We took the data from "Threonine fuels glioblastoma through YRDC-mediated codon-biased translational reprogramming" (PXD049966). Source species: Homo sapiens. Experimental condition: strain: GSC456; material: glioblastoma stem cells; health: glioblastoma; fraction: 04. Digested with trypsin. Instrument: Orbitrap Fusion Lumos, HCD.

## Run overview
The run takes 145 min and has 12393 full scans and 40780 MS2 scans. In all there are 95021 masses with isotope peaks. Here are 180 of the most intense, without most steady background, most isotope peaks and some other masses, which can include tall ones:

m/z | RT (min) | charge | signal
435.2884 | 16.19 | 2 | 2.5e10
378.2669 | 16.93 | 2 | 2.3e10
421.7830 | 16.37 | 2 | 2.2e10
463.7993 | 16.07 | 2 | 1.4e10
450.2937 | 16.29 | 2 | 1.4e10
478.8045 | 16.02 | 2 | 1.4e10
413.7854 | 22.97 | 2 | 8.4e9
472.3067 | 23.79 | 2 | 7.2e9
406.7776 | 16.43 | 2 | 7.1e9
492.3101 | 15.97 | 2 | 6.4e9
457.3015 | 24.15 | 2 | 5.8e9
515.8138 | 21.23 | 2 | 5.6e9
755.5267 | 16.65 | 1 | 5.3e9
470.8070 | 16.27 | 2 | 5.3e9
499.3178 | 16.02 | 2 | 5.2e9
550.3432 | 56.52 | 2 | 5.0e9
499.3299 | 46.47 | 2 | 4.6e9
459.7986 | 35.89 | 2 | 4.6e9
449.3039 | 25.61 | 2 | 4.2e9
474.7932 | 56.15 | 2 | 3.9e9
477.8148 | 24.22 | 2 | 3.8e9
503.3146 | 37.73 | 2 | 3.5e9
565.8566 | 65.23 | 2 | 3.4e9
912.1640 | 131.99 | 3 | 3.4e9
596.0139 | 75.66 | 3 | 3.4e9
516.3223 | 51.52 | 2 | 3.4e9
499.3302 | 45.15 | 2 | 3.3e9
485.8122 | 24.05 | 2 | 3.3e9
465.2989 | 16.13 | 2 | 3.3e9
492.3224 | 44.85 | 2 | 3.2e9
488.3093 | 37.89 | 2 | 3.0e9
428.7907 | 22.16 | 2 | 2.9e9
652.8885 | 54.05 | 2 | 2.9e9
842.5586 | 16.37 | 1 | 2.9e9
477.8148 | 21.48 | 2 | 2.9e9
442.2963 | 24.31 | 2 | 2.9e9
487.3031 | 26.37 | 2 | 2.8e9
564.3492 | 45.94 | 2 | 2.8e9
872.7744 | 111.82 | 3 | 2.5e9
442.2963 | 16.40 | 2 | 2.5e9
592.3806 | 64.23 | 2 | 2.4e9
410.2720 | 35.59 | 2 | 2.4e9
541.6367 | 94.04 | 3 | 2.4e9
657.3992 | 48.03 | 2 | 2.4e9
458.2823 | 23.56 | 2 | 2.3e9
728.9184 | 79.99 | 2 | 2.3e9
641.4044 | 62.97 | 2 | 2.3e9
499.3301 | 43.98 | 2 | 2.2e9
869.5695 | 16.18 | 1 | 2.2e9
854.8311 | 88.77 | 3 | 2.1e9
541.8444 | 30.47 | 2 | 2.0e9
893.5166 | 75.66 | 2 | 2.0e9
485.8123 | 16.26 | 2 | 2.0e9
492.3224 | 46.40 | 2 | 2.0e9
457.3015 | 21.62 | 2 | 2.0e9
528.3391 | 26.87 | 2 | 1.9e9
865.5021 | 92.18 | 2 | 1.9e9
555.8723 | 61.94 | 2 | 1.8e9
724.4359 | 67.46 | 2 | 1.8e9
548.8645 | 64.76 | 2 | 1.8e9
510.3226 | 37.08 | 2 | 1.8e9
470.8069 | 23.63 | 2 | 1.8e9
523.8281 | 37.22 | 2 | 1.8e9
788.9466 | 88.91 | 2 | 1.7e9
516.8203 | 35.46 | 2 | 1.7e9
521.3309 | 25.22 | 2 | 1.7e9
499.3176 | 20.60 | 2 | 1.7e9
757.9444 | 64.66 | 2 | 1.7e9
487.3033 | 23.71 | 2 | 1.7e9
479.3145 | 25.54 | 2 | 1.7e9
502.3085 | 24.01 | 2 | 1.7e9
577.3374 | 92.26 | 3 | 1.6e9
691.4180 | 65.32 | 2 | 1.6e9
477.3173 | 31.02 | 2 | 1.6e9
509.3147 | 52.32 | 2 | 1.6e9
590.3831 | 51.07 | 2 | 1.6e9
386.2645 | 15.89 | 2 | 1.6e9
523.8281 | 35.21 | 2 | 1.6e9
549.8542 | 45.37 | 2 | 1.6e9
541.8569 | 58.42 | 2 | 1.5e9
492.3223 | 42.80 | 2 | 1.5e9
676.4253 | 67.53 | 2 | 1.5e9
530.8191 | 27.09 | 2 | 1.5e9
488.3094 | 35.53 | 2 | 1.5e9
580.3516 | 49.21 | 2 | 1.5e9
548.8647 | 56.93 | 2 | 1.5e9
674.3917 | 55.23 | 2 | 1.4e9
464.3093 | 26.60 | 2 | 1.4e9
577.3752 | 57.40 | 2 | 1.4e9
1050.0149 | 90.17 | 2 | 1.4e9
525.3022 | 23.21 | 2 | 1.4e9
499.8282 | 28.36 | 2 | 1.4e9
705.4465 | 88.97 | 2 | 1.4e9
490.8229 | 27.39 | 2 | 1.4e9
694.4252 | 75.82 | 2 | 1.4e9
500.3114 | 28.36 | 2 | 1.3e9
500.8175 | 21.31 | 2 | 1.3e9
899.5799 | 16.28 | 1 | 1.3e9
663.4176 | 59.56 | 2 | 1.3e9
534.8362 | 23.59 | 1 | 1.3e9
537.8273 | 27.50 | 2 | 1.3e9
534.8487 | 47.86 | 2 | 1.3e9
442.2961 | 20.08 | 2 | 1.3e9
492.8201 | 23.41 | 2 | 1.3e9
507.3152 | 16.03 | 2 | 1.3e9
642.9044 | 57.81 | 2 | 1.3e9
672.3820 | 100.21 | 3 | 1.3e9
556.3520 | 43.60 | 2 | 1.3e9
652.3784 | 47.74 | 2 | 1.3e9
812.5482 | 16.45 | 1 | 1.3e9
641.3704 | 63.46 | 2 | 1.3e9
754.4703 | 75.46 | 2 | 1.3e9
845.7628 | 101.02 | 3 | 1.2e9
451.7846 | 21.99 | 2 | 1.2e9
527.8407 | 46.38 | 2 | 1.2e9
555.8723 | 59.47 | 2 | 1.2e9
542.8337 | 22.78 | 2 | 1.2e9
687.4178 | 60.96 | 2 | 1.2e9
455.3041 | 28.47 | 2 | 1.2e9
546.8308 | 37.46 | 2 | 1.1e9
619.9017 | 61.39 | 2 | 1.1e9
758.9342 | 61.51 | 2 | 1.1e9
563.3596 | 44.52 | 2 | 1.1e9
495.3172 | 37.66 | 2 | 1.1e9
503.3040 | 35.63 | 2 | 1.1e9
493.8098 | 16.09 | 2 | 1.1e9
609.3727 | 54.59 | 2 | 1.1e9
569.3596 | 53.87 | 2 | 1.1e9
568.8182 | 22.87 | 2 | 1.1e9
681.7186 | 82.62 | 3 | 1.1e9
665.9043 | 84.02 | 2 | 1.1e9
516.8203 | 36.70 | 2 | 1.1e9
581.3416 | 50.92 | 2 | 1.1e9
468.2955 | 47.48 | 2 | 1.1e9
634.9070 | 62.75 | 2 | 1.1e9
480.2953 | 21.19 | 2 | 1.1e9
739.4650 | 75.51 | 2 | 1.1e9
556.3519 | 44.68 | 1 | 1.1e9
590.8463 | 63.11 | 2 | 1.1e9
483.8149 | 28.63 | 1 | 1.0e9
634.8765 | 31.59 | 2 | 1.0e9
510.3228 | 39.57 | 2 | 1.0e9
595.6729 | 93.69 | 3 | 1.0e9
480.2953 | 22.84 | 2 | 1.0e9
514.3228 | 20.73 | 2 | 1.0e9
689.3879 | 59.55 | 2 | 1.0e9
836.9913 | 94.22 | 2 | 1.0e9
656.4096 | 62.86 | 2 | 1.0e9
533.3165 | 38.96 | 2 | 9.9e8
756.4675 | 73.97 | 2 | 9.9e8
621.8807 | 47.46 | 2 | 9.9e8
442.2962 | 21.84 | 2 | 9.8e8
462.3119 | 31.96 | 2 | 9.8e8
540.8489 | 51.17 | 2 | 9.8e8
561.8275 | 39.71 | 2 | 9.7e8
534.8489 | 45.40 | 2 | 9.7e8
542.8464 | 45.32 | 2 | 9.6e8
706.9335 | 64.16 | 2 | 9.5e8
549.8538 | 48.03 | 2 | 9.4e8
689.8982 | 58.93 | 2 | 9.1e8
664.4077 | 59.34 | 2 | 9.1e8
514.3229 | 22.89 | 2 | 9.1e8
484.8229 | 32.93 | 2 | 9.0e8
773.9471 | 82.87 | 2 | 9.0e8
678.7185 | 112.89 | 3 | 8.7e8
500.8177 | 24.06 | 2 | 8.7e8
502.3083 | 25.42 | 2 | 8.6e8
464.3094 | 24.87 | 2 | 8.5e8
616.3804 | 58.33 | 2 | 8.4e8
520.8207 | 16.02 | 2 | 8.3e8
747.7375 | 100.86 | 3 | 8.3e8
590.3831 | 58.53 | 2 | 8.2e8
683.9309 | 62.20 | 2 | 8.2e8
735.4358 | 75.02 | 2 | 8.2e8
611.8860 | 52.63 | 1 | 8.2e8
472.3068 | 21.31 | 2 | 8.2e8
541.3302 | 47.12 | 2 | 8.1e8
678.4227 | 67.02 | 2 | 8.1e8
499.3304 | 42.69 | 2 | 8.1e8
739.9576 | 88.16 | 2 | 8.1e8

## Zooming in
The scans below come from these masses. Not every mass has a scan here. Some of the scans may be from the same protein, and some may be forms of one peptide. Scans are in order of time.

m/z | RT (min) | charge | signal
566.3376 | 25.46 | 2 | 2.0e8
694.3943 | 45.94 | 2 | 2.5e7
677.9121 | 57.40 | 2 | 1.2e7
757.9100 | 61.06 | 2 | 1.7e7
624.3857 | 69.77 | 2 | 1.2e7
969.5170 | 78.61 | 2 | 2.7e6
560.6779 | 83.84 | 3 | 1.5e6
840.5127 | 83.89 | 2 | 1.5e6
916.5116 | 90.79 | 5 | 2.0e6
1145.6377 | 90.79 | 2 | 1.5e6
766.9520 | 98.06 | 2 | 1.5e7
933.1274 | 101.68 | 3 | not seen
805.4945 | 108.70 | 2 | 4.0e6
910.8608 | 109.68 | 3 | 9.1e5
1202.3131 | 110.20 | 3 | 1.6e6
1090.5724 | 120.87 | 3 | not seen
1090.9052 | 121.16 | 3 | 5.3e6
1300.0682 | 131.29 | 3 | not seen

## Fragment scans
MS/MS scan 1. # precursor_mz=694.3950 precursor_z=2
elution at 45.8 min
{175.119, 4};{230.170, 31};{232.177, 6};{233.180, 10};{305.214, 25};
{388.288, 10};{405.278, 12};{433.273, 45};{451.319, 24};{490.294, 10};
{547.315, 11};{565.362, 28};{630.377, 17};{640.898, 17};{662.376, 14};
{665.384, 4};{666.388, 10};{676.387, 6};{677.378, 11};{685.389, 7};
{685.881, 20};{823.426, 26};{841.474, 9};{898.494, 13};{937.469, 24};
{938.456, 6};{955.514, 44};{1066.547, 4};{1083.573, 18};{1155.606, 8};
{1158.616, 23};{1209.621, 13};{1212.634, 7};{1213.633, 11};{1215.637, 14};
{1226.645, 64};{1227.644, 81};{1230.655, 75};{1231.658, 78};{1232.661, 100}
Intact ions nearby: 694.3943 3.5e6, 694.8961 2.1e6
Interpreted peaks: 451.319: y1, 565.362: y2, 841.474: y4, 898.494: y5, 955.514: y6, 433.273: b1, 490.294: b2, 547.315: b3, 823.426: b5, 937.469: b6, 677.378: y3-NH3, 405.278: a1, 685.389: parent-H2O++, 685.881: parent-NH3++, 305.214: cleaved tag
Sequence: [TMTpro]-QGGFENK[TMTpro] (prob. 99%)

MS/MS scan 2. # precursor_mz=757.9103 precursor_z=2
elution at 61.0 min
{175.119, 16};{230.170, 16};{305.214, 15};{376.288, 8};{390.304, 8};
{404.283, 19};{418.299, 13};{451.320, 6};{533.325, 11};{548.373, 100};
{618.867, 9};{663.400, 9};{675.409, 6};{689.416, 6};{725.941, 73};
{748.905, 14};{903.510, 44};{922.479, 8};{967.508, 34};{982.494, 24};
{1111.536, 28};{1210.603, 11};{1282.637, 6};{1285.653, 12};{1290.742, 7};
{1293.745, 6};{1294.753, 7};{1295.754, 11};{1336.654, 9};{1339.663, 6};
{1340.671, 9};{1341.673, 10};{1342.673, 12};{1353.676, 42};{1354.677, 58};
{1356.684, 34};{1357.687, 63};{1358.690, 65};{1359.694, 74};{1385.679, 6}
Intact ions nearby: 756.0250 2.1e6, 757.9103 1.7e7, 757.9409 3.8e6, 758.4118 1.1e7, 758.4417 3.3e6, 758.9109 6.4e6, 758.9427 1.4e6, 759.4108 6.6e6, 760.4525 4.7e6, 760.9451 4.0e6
Interpreted peaks: 175.119: y1, 982.494: y9, 1111.536: y10, 404.283: b1, 533.325: b2, 922.479: b6, 376.288: a1, 748.905: parent-H2O++, 305.214: cleaved tag
Sequence: [TMTpro]-VESQSSFGTLR (prob. 90%)

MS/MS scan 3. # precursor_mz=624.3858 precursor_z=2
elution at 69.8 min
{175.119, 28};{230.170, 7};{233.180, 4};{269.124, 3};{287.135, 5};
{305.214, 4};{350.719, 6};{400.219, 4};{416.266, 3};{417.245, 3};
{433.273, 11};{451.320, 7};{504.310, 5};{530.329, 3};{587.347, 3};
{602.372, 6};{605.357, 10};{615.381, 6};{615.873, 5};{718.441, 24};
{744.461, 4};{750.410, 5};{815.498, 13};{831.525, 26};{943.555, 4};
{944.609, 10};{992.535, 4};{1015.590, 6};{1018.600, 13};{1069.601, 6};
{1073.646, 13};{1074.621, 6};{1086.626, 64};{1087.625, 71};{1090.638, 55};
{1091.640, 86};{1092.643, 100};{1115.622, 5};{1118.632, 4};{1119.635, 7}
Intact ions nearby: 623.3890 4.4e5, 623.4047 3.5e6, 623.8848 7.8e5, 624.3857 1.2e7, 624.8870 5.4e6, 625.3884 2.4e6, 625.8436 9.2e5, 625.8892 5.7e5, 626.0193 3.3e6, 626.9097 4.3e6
Interpreted peaks: 175.119: y1, 417.245: y3, 530.329: y4, 744.461: y6, 815.498: y7, 433.273: b1, 504.310: b2, 605.357: b3, 718.441: b4, 831.525: b5, 944.609: b6, 1073.646: b7, 287.135: y2-NH3, 400.219: y3-NH3, 587.347: b3-H2O, 615.381: parent-H2O++, 615.873: parent-NH3++, 305.214: cleaved tag
Sequence: [TMTpro]-QATLLLER (prob. 99%)

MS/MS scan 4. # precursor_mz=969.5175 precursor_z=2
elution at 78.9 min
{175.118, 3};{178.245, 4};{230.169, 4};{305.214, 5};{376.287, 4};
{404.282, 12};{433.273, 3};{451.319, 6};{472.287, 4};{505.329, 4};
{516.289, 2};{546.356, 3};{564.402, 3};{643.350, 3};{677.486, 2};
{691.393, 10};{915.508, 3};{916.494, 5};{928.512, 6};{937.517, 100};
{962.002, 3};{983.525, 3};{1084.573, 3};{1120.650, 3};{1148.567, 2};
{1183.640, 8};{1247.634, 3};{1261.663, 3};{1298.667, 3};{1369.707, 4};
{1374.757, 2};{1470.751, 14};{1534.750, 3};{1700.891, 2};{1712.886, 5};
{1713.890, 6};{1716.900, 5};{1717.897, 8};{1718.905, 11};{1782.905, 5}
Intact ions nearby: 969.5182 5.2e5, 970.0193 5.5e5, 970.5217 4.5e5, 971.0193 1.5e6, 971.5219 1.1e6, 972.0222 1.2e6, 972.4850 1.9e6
Interpreted peaks: 175.118: y1, 472.287: y4, 643.350: y6, 1148.567: y11, 1247.634: y12, 1534.750: y15, 404.282: b1, 505.329: b2, 691.393: b4, 983.525: y10-CH4SO, 1084.573: y11-CH4SO, 1183.640: y12-CH4SO, 1298.667: y13-CH4SO, 1369.707: y14-CH4SO, 1470.751: y15-CH4SO, 376.287: a1, 937.517: parent-CH4SO++, 305.214: cleaved tag
Sequence: [TMTpro]-VTADVTSAVM[Oxidation]GNPVTR (prob. 90%)

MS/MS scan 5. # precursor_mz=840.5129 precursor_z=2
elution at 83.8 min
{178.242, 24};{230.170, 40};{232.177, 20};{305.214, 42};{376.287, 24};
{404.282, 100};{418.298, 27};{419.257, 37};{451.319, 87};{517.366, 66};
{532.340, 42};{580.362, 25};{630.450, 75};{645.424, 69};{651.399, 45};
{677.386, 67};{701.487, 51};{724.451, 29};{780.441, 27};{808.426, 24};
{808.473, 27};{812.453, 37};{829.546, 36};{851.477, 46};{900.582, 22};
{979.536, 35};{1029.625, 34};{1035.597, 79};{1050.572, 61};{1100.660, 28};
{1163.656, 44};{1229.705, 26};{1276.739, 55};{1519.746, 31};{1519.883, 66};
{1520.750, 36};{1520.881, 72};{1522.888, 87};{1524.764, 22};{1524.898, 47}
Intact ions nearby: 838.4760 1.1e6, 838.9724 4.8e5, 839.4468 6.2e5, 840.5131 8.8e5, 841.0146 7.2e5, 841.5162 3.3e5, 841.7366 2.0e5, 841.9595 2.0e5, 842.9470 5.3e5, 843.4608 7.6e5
Interpreted peaks: 451.319: y1, 580.362: y2, 651.399: y3, 780.441: y4, 851.477: y5, 979.536: y6, 1050.572: y7, 1163.656: y8, 1276.739: y9, 404.282: b1, 517.366: b2, 630.450: b3, 701.487: b4, 829.546: b5, 900.582: b6, 1029.625: b7, 1100.660: b8, 1229.705: b9, 376.287: a1, 305.214: cleaved tag
Sequence: [TMTpro]-VLLAQAEAEK[TMTpro] (prob. 99%)

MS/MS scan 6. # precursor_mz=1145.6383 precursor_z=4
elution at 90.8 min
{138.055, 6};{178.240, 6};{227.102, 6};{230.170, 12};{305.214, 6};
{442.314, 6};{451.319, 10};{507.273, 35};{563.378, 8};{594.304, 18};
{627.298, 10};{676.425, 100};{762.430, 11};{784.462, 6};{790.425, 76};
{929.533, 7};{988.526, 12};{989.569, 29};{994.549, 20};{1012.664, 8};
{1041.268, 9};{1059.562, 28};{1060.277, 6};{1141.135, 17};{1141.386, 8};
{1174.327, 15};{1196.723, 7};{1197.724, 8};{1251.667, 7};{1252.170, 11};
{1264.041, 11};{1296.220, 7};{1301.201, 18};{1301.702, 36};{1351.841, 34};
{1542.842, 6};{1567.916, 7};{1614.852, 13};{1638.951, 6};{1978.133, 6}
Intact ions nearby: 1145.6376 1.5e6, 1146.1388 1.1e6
Interpreted peaks: 451.319: y1, 442.314: y2++, 1012.664: y3, 563.378: y4++, 1351.841: y6, 676.425: y6++, 1567.916: y8, 784.462: y8++, 1638.951: y9, 1978.133: y12, 989.569: y12++, 1296.220: y19++, 507.273: b2, 594.304: b3, 790.425: b5, 988.526: b7, 1059.562: b8, 994.549: b15++, 1251.667: b21++, 1301.201: b22++, 762.430: a5, 1141.135: parent-NH3++++, 227.102: int PE, 627.298: int PELATD, 305.214: cleaved tag, 1141.386: parent-NH3++++ isotope, 1252.170: b21++ isotope, 1301.702: b22++ isotope
Sequence: [TMTpro]-SDSPVPTAPTSGGPK[TMTpro]PSTASAVPELATDPELEK[TMTpro]K[TMTpro] picked at isotope +1 (prob. 90%)

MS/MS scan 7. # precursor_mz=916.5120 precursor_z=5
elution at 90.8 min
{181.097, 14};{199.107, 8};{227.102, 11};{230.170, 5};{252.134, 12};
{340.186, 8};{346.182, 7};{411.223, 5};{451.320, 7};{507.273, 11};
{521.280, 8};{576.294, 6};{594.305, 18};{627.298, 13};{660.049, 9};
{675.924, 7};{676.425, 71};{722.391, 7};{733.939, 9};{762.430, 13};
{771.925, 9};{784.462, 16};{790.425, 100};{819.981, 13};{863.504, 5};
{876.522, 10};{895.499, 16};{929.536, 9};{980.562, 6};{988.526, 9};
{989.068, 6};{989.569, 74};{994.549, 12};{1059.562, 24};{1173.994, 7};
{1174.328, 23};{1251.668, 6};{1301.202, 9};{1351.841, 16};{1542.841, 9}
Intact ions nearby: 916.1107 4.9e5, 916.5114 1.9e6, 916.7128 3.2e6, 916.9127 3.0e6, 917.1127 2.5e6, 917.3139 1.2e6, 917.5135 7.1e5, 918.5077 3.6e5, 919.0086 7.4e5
Interpreted peaks: 451.320: y1, 1351.841: y6, 676.425: y6++, 733.939: y7++, 784.462: y8++, 819.981: y9++, 876.522: y10++, 989.569: y12++, 660.049: y12+++, 1173.994: y26+++, 507.273: b2, 594.305: b3, 790.425: b5, 988.526: b7, 1059.562: b8, 994.549: b15++, 1251.668: b21++, 1301.202: b22++, 980.562: y12-H2O++, 576.294: b3-H2O, 762.430: a5, 181.097: int PT-H2O, 199.107: int PT, 227.102: int PE, 340.186: int PEL, 411.223: int PELA, 627.298: int PELATD, 1174.328: y26+++ isotope
Sequence: [TMTpro]-SDSPVPTAPTSGGPK[TMTpro]PSTASAVPELATDPELEK[TMTpro]K[TMTpro] (prob. 90%)

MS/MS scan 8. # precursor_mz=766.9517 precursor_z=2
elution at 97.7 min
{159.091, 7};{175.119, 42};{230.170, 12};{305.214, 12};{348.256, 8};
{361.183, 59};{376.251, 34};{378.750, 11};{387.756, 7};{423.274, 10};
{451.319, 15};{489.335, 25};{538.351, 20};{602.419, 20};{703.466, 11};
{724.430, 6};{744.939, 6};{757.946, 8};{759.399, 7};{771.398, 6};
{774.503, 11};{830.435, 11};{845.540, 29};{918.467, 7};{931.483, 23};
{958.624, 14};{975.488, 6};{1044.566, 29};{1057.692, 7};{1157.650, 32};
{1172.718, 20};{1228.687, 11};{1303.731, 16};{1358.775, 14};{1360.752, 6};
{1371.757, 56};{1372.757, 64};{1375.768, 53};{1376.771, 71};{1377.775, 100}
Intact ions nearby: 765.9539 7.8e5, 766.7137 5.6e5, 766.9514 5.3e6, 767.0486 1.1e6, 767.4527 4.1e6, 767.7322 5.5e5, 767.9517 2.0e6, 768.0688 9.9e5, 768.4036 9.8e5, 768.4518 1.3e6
Interpreted peaks: 175.119: y1, 361.183: y3, 759.399: y7, 830.435: y8, 931.483: y9, 1044.566: y10, 1157.650: y11, 376.251: b1, 489.335: b2, 602.419: b3, 703.466: b4, 774.503: b5, 845.540: b6, 958.624: b7, 1057.692: b8, 1172.718: b9, 1358.775: b11, 348.256: a1, 757.946: parent-H2O++, 305.214: cleaved tag
Sequence: [TMTpro]-AILTAAIVDADR (prob. 99%)

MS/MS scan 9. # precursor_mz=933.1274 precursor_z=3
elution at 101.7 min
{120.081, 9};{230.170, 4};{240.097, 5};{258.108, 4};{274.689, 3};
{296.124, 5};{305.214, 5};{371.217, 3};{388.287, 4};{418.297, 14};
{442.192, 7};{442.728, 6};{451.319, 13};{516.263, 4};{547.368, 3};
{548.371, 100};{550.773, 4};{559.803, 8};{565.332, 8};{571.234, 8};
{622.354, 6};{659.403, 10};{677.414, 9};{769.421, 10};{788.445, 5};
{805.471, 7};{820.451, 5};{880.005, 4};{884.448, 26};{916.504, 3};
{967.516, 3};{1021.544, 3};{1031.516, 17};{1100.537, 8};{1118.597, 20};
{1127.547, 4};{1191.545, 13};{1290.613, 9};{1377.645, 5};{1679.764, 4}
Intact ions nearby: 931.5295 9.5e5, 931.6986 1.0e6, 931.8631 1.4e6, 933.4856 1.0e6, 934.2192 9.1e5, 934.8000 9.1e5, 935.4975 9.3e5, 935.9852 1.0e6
Interpreted peaks: 451.319: y1, 548.371: y2, 274.689: y2++, 677.414: y3, 805.471: y4, 1021.544: y6, 1118.597: y7, 559.803: y7++, 418.297: b1, 565.332: b2, 622.354: b3, 769.421: b4, 884.448: b5, 1031.516: b6, 1191.545: b7, 1290.613: b8, 1377.645: b9, 1679.764: b12, 659.403: y3-H2O, 788.445: y4-NH3, 916.504: y5-H2O, 820.451: b5-CH4SO, 967.516: b6-CH4SO, 1127.547: b7-CH4SO, 240.097: int EQ-H2O, 258.108: int EQ, 442.192: int PSEQ, 571.234: int PSEQE, 120.081: imm(F), 305.214: cleaved tag
Sequence: [TMTpro]-IM[Oxidation]GFDFC[Carbamidomethyl]VSSTNPSEQEPK[TMTpro] (prob. 99%)

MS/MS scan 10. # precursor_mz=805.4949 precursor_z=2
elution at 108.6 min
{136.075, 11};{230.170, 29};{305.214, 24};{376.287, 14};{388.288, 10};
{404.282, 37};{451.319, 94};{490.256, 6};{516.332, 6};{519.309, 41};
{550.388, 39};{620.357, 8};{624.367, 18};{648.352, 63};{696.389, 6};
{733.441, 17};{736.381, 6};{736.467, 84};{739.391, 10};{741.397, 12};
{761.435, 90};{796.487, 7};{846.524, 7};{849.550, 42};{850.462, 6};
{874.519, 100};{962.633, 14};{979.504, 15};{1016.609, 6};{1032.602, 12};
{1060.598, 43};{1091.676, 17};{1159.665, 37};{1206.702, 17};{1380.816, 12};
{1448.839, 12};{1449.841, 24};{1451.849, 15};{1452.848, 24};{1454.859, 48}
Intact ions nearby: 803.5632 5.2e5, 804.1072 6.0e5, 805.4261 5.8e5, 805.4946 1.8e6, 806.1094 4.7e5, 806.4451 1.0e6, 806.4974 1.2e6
Interpreted peaks: 451.319: y1, 550.388: y2, 736.467: y3, 849.550: y4, 962.633: y5, 1091.676: y6, 1206.702: y7, 404.282: b1, 519.309: b2, 648.352: b3, 761.435: b4, 874.519: b5, 1060.598: b6, 1159.665: b7, 376.287: a1, 620.357: a3, 733.441: a4, 846.524: a5, 1032.602: a6, 796.487: parent-H2O++, 305.214: cleaved tag
Sequence: [TMTpro]-VDEIIWVK[TMTpro] (prob. 99%)

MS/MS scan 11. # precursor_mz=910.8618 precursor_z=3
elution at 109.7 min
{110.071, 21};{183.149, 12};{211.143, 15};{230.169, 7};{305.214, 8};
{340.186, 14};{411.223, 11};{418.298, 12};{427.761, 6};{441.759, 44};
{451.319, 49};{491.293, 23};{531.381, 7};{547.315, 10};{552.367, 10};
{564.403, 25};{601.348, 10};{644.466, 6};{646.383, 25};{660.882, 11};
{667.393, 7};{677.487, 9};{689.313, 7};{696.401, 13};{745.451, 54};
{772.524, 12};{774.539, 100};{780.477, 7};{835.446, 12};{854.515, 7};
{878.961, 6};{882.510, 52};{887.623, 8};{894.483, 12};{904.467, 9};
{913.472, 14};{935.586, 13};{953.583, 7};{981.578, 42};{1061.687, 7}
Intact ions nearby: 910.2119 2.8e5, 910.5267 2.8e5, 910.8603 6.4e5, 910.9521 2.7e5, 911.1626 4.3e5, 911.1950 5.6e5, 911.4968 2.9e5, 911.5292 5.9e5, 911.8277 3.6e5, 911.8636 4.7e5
Interpreted peaks: 451.319: y1, 564.403: y2, 677.487: y3, 774.539: y4, 887.623: y5, 1061.687: y7, 547.315: b2, 646.383: b3, 745.451: b4, 882.510: b5, 441.759: b5++, 981.578: b6, 491.293: b6++, 660.882: b9++, 696.401: b10++, 835.446: b12++, 878.961: b13++, 913.472: b14-H2O++, 854.515: a5, 953.583: a6, 183.149: int PL-CO, 211.143: int PL, 340.186: int PLE, 411.223: int PLEA, 689.313: int PLEAYD, 110.071: imm(H), 305.214: cleaved tag
Sequence: [TMTpro]-NQVVHVPLEAYDSSLPLIK[TMTpro] (prob. 99%)
Another precursor seems to contribute: [TMTpro]-LLIQYHEPELC[Carbamidomethyl]SYLDTK[TMTpro], charge 3, m/z 910.83; its peaks: 531.381: b2, 552.367: y2, 644.466: b3, 667.393: y3, 772.524: b4, 780.477: y4, 935.586: b5

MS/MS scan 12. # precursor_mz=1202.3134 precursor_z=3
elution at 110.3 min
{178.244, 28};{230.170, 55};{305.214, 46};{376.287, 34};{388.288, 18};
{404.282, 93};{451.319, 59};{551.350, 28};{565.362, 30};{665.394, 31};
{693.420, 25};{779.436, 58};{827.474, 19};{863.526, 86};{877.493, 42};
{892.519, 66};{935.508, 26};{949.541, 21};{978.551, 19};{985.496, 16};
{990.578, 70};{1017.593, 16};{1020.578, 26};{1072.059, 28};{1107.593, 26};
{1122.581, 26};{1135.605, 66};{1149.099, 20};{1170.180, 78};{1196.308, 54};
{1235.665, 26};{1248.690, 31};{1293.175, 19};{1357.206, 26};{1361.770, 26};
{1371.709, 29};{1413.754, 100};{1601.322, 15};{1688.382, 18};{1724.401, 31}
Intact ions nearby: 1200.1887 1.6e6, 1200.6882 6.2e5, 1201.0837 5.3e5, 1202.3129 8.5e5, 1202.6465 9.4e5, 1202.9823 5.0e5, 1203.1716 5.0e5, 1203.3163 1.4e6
Interpreted peaks: 451.319: y1, 565.362: y2, 693.420: y3, 863.526: y5, 978.551: y6, 1107.593: y7, 827.474: y9++, 935.508: y11++, 1072.059: y14++, 1122.581: y15++, 1235.665: y17++, 1293.175: y18++, 1357.206: y20++, 1413.754: y21++, 1601.322: y24++, 404.282: b1, 551.350: b2, 665.394: b3, 779.436: b4, 892.519: b5, 949.541: b6, 1020.578: b7, 1135.605: b8, 1248.690: b9, 1361.770: b10, 1371.709: b20++, 376.287: a1, 1196.308: parent-H2O+++, 305.214: cleaved tag
Sequence: [TMTpro]-VFNNIGADLLTGSESENK[TMTpro]EDGLQNK[TMTpro] (prob. 99%)

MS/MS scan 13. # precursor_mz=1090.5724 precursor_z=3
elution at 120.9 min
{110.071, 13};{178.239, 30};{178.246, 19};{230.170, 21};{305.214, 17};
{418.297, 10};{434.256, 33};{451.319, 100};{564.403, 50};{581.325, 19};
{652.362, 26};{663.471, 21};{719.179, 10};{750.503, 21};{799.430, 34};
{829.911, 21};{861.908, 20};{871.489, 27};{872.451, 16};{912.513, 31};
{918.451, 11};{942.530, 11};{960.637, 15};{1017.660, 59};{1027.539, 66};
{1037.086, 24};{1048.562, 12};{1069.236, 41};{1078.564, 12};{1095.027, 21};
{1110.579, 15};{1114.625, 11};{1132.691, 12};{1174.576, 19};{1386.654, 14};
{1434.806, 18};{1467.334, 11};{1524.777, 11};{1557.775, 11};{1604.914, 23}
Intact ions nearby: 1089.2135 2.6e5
Interpreted peaks: 451.319: y1, 564.403: y2, 663.471: y3, 750.503: y4, 960.637: y6, 1017.660: y7, 1132.691: y8, 1434.806: y11, 1604.914: y13, 871.489: y14++, 942.530: y16++, 1048.562: y18++, 434.256: b1, 581.325: b2, 652.362: b3, 799.430: b4, 912.513: b5, 1027.539: b6, 1174.576: b7, 1386.654: b9, 861.908: b13++, 918.451: b14++, 1110.579: b7-CH4SO, 1069.236: parent-CH4SO+++, 110.071: imm(H), 305.214: cleaved tag
Sequence: [TMTpro]-EFAFIDM[Oxidation]PDAAHGISSQDGPLSVLK[TMTpro] (prob. 99%)

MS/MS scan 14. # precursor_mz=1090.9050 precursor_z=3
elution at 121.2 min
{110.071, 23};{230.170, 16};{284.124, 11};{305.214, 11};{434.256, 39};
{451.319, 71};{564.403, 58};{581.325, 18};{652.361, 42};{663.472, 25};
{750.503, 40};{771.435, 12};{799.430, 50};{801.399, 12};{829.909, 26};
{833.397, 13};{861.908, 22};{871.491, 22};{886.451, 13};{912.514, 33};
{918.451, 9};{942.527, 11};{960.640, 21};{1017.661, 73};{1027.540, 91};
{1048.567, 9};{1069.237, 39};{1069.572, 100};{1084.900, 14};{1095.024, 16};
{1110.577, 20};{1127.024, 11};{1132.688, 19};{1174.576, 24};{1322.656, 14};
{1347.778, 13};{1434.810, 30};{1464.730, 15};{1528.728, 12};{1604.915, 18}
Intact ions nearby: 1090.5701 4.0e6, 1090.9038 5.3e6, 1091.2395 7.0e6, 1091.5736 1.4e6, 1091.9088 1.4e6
Interpreted peaks: 451.319: y1, 564.403: y2, 663.472: y3, 750.503: y4, 960.640: y6, 1017.661: y7, 1132.688: y8, 1347.778: y10, 1434.810: y11, 1604.915: y13, 871.491: y14++, 942.527: y16++, 1048.567: y18++, 434.256: b1, 581.325: b2, 652.361: b3, 799.430: b4, 912.514: b5, 1027.540: b6, 1174.576: b7, 1528.728: b11, 833.397: b12++, 861.908: b13++, 918.451: b14++, 1127.024: b18++, 1110.577: b7-CH4SO, 1322.656: b9-CH4SO, 1464.730: b11-CH4SO, 771.435: a4, 1069.237: parent-CH4SO+++, 1084.900: parent-NH3+++, 284.124: int PDA, 110.071: imm(H), 305.214: cleaved tag, 1069.572: parent-CH4SO+++ isotope
Sequence: [TMTpro]-EFAFIDM[Oxidation]PDAAHGISSQDGPLSVLK[TMTpro] picked at isotope +1 (prob. 99%)

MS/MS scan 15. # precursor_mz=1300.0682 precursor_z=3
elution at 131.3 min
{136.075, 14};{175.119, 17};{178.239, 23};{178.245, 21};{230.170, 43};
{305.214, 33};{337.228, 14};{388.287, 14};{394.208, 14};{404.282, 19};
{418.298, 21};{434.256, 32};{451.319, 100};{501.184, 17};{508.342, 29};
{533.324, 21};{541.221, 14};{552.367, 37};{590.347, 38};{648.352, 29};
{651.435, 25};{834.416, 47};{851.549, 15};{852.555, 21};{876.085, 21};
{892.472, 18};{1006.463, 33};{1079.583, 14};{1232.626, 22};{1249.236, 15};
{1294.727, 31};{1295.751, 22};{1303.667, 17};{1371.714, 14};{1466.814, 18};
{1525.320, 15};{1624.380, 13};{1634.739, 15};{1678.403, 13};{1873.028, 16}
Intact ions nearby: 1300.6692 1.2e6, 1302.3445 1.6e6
Interpreted peaks: 451.319: y1, 552.367: y2, 651.435: y3, 851.549: y5, 876.085: y10++, 434.256: b1, 533.324: b2, 648.352: b3, 834.416: b5, 1006.463: b7, 1232.626: b9, 1303.667: b10, 1624.380: b25++, 305.214: cleaved tag
Sequence: [TMTpro]-EVDADGDLIAVSNLNDSDK[TMTpro]LQLLSLVTK[TMTpro] (prob. 90%)

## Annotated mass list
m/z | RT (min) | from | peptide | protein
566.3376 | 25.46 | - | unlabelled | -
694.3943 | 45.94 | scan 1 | [TMTpro]-QGGFENK[TMTpro] | GSDME
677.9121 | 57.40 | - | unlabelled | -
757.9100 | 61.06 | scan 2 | [TMTpro]-VESQSSFGTLR | GSDME
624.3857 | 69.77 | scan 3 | [TMTpro]-QATLLLER | GSDME
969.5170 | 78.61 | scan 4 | [TMTpro]-VTADVTSAVM[Oxidation]GNPVTR | SCYL2
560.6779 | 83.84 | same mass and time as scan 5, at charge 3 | [TMTpro]-VLLAQAEAEK[TMTpro] | FLOT2
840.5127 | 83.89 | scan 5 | [TMTpro]-VLLAQAEAEK[TMTpro] | FLOT2
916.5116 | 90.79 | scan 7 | [TMTpro]-SDSPVPTAPTSGGPK[TMTpro]PSTASAVPELATDPELEK[TMTpro]K[TMTpro] | METTL3
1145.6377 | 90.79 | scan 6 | [TMTpro]-SDSPVPTAPTSGGPK[TMTpro]PSTASAVPELATDPELEK[TMTpro]K[TMTpro] picked at isotope +1 | METTL3
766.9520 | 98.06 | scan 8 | [TMTpro]-AILTAAIVDADR | CDC42BPB
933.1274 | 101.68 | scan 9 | [TMTpro]-IM[Oxidation]GFDFC[Carbamidomethyl]VSSTNPSEQEPK[TMTpro] | SCYL2
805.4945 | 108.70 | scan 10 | [TMTpro]-VDEIIWVK[TMTpro] | METTL3
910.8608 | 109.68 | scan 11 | [TMTpro]-NQVVHVPLEAYDSSLPLIK[TMTpro] | CDC42BPB
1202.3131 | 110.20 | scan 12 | [TMTpro]-VFNNIGADLLTGSESENK[TMTpro]EDGLQNK[TMTpro] | SCYL2
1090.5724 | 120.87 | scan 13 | [TMTpro]-EFAFIDM[Oxidation]PDAAHGISSQDGPLSVLK[TMTpro] | GSDME
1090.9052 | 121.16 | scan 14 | [TMTpro]-EFAFIDM[Oxidation]PDAAHGISSQDGPLSVLK[TMTpro] picked at isotope +1 | GSDME
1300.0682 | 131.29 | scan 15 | [TMTpro]-EVDADGDLIAVSNLNDSDK[TMTpro]LQLLSLVTK[TMTpro] | GSDME

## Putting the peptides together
- Scans 1, 2, 3, 13, 14 and 15: 5 peptides of Gasdermin-E (GSDME, O60443). These scans cover residues 12-39, 109-119, 241-247 and 262-294 of its 496 residues.
- Scans 4, 9 and 12: 3 peptides of SCY1-like protein 2 (SCYL2, Q6P3W7). These scans cover residues 15-30, 194-212 and 648-672 of its 929 residues.
- Scans 6, 7 and 10: 2 peptides of N(6)-adenosine-methyltransferase catalytic subunit METTL3 (METTL3, Q86U44). These scans cover residues 48-81 and 452-459 of its 580 residues.
- Scans 8 and 11: 2 peptides of Serine/threonine-protein kinase MRCK beta (CDC42BPB, Q9Y5S2). These scans cover residues 1223-1253 of its 1711 residues.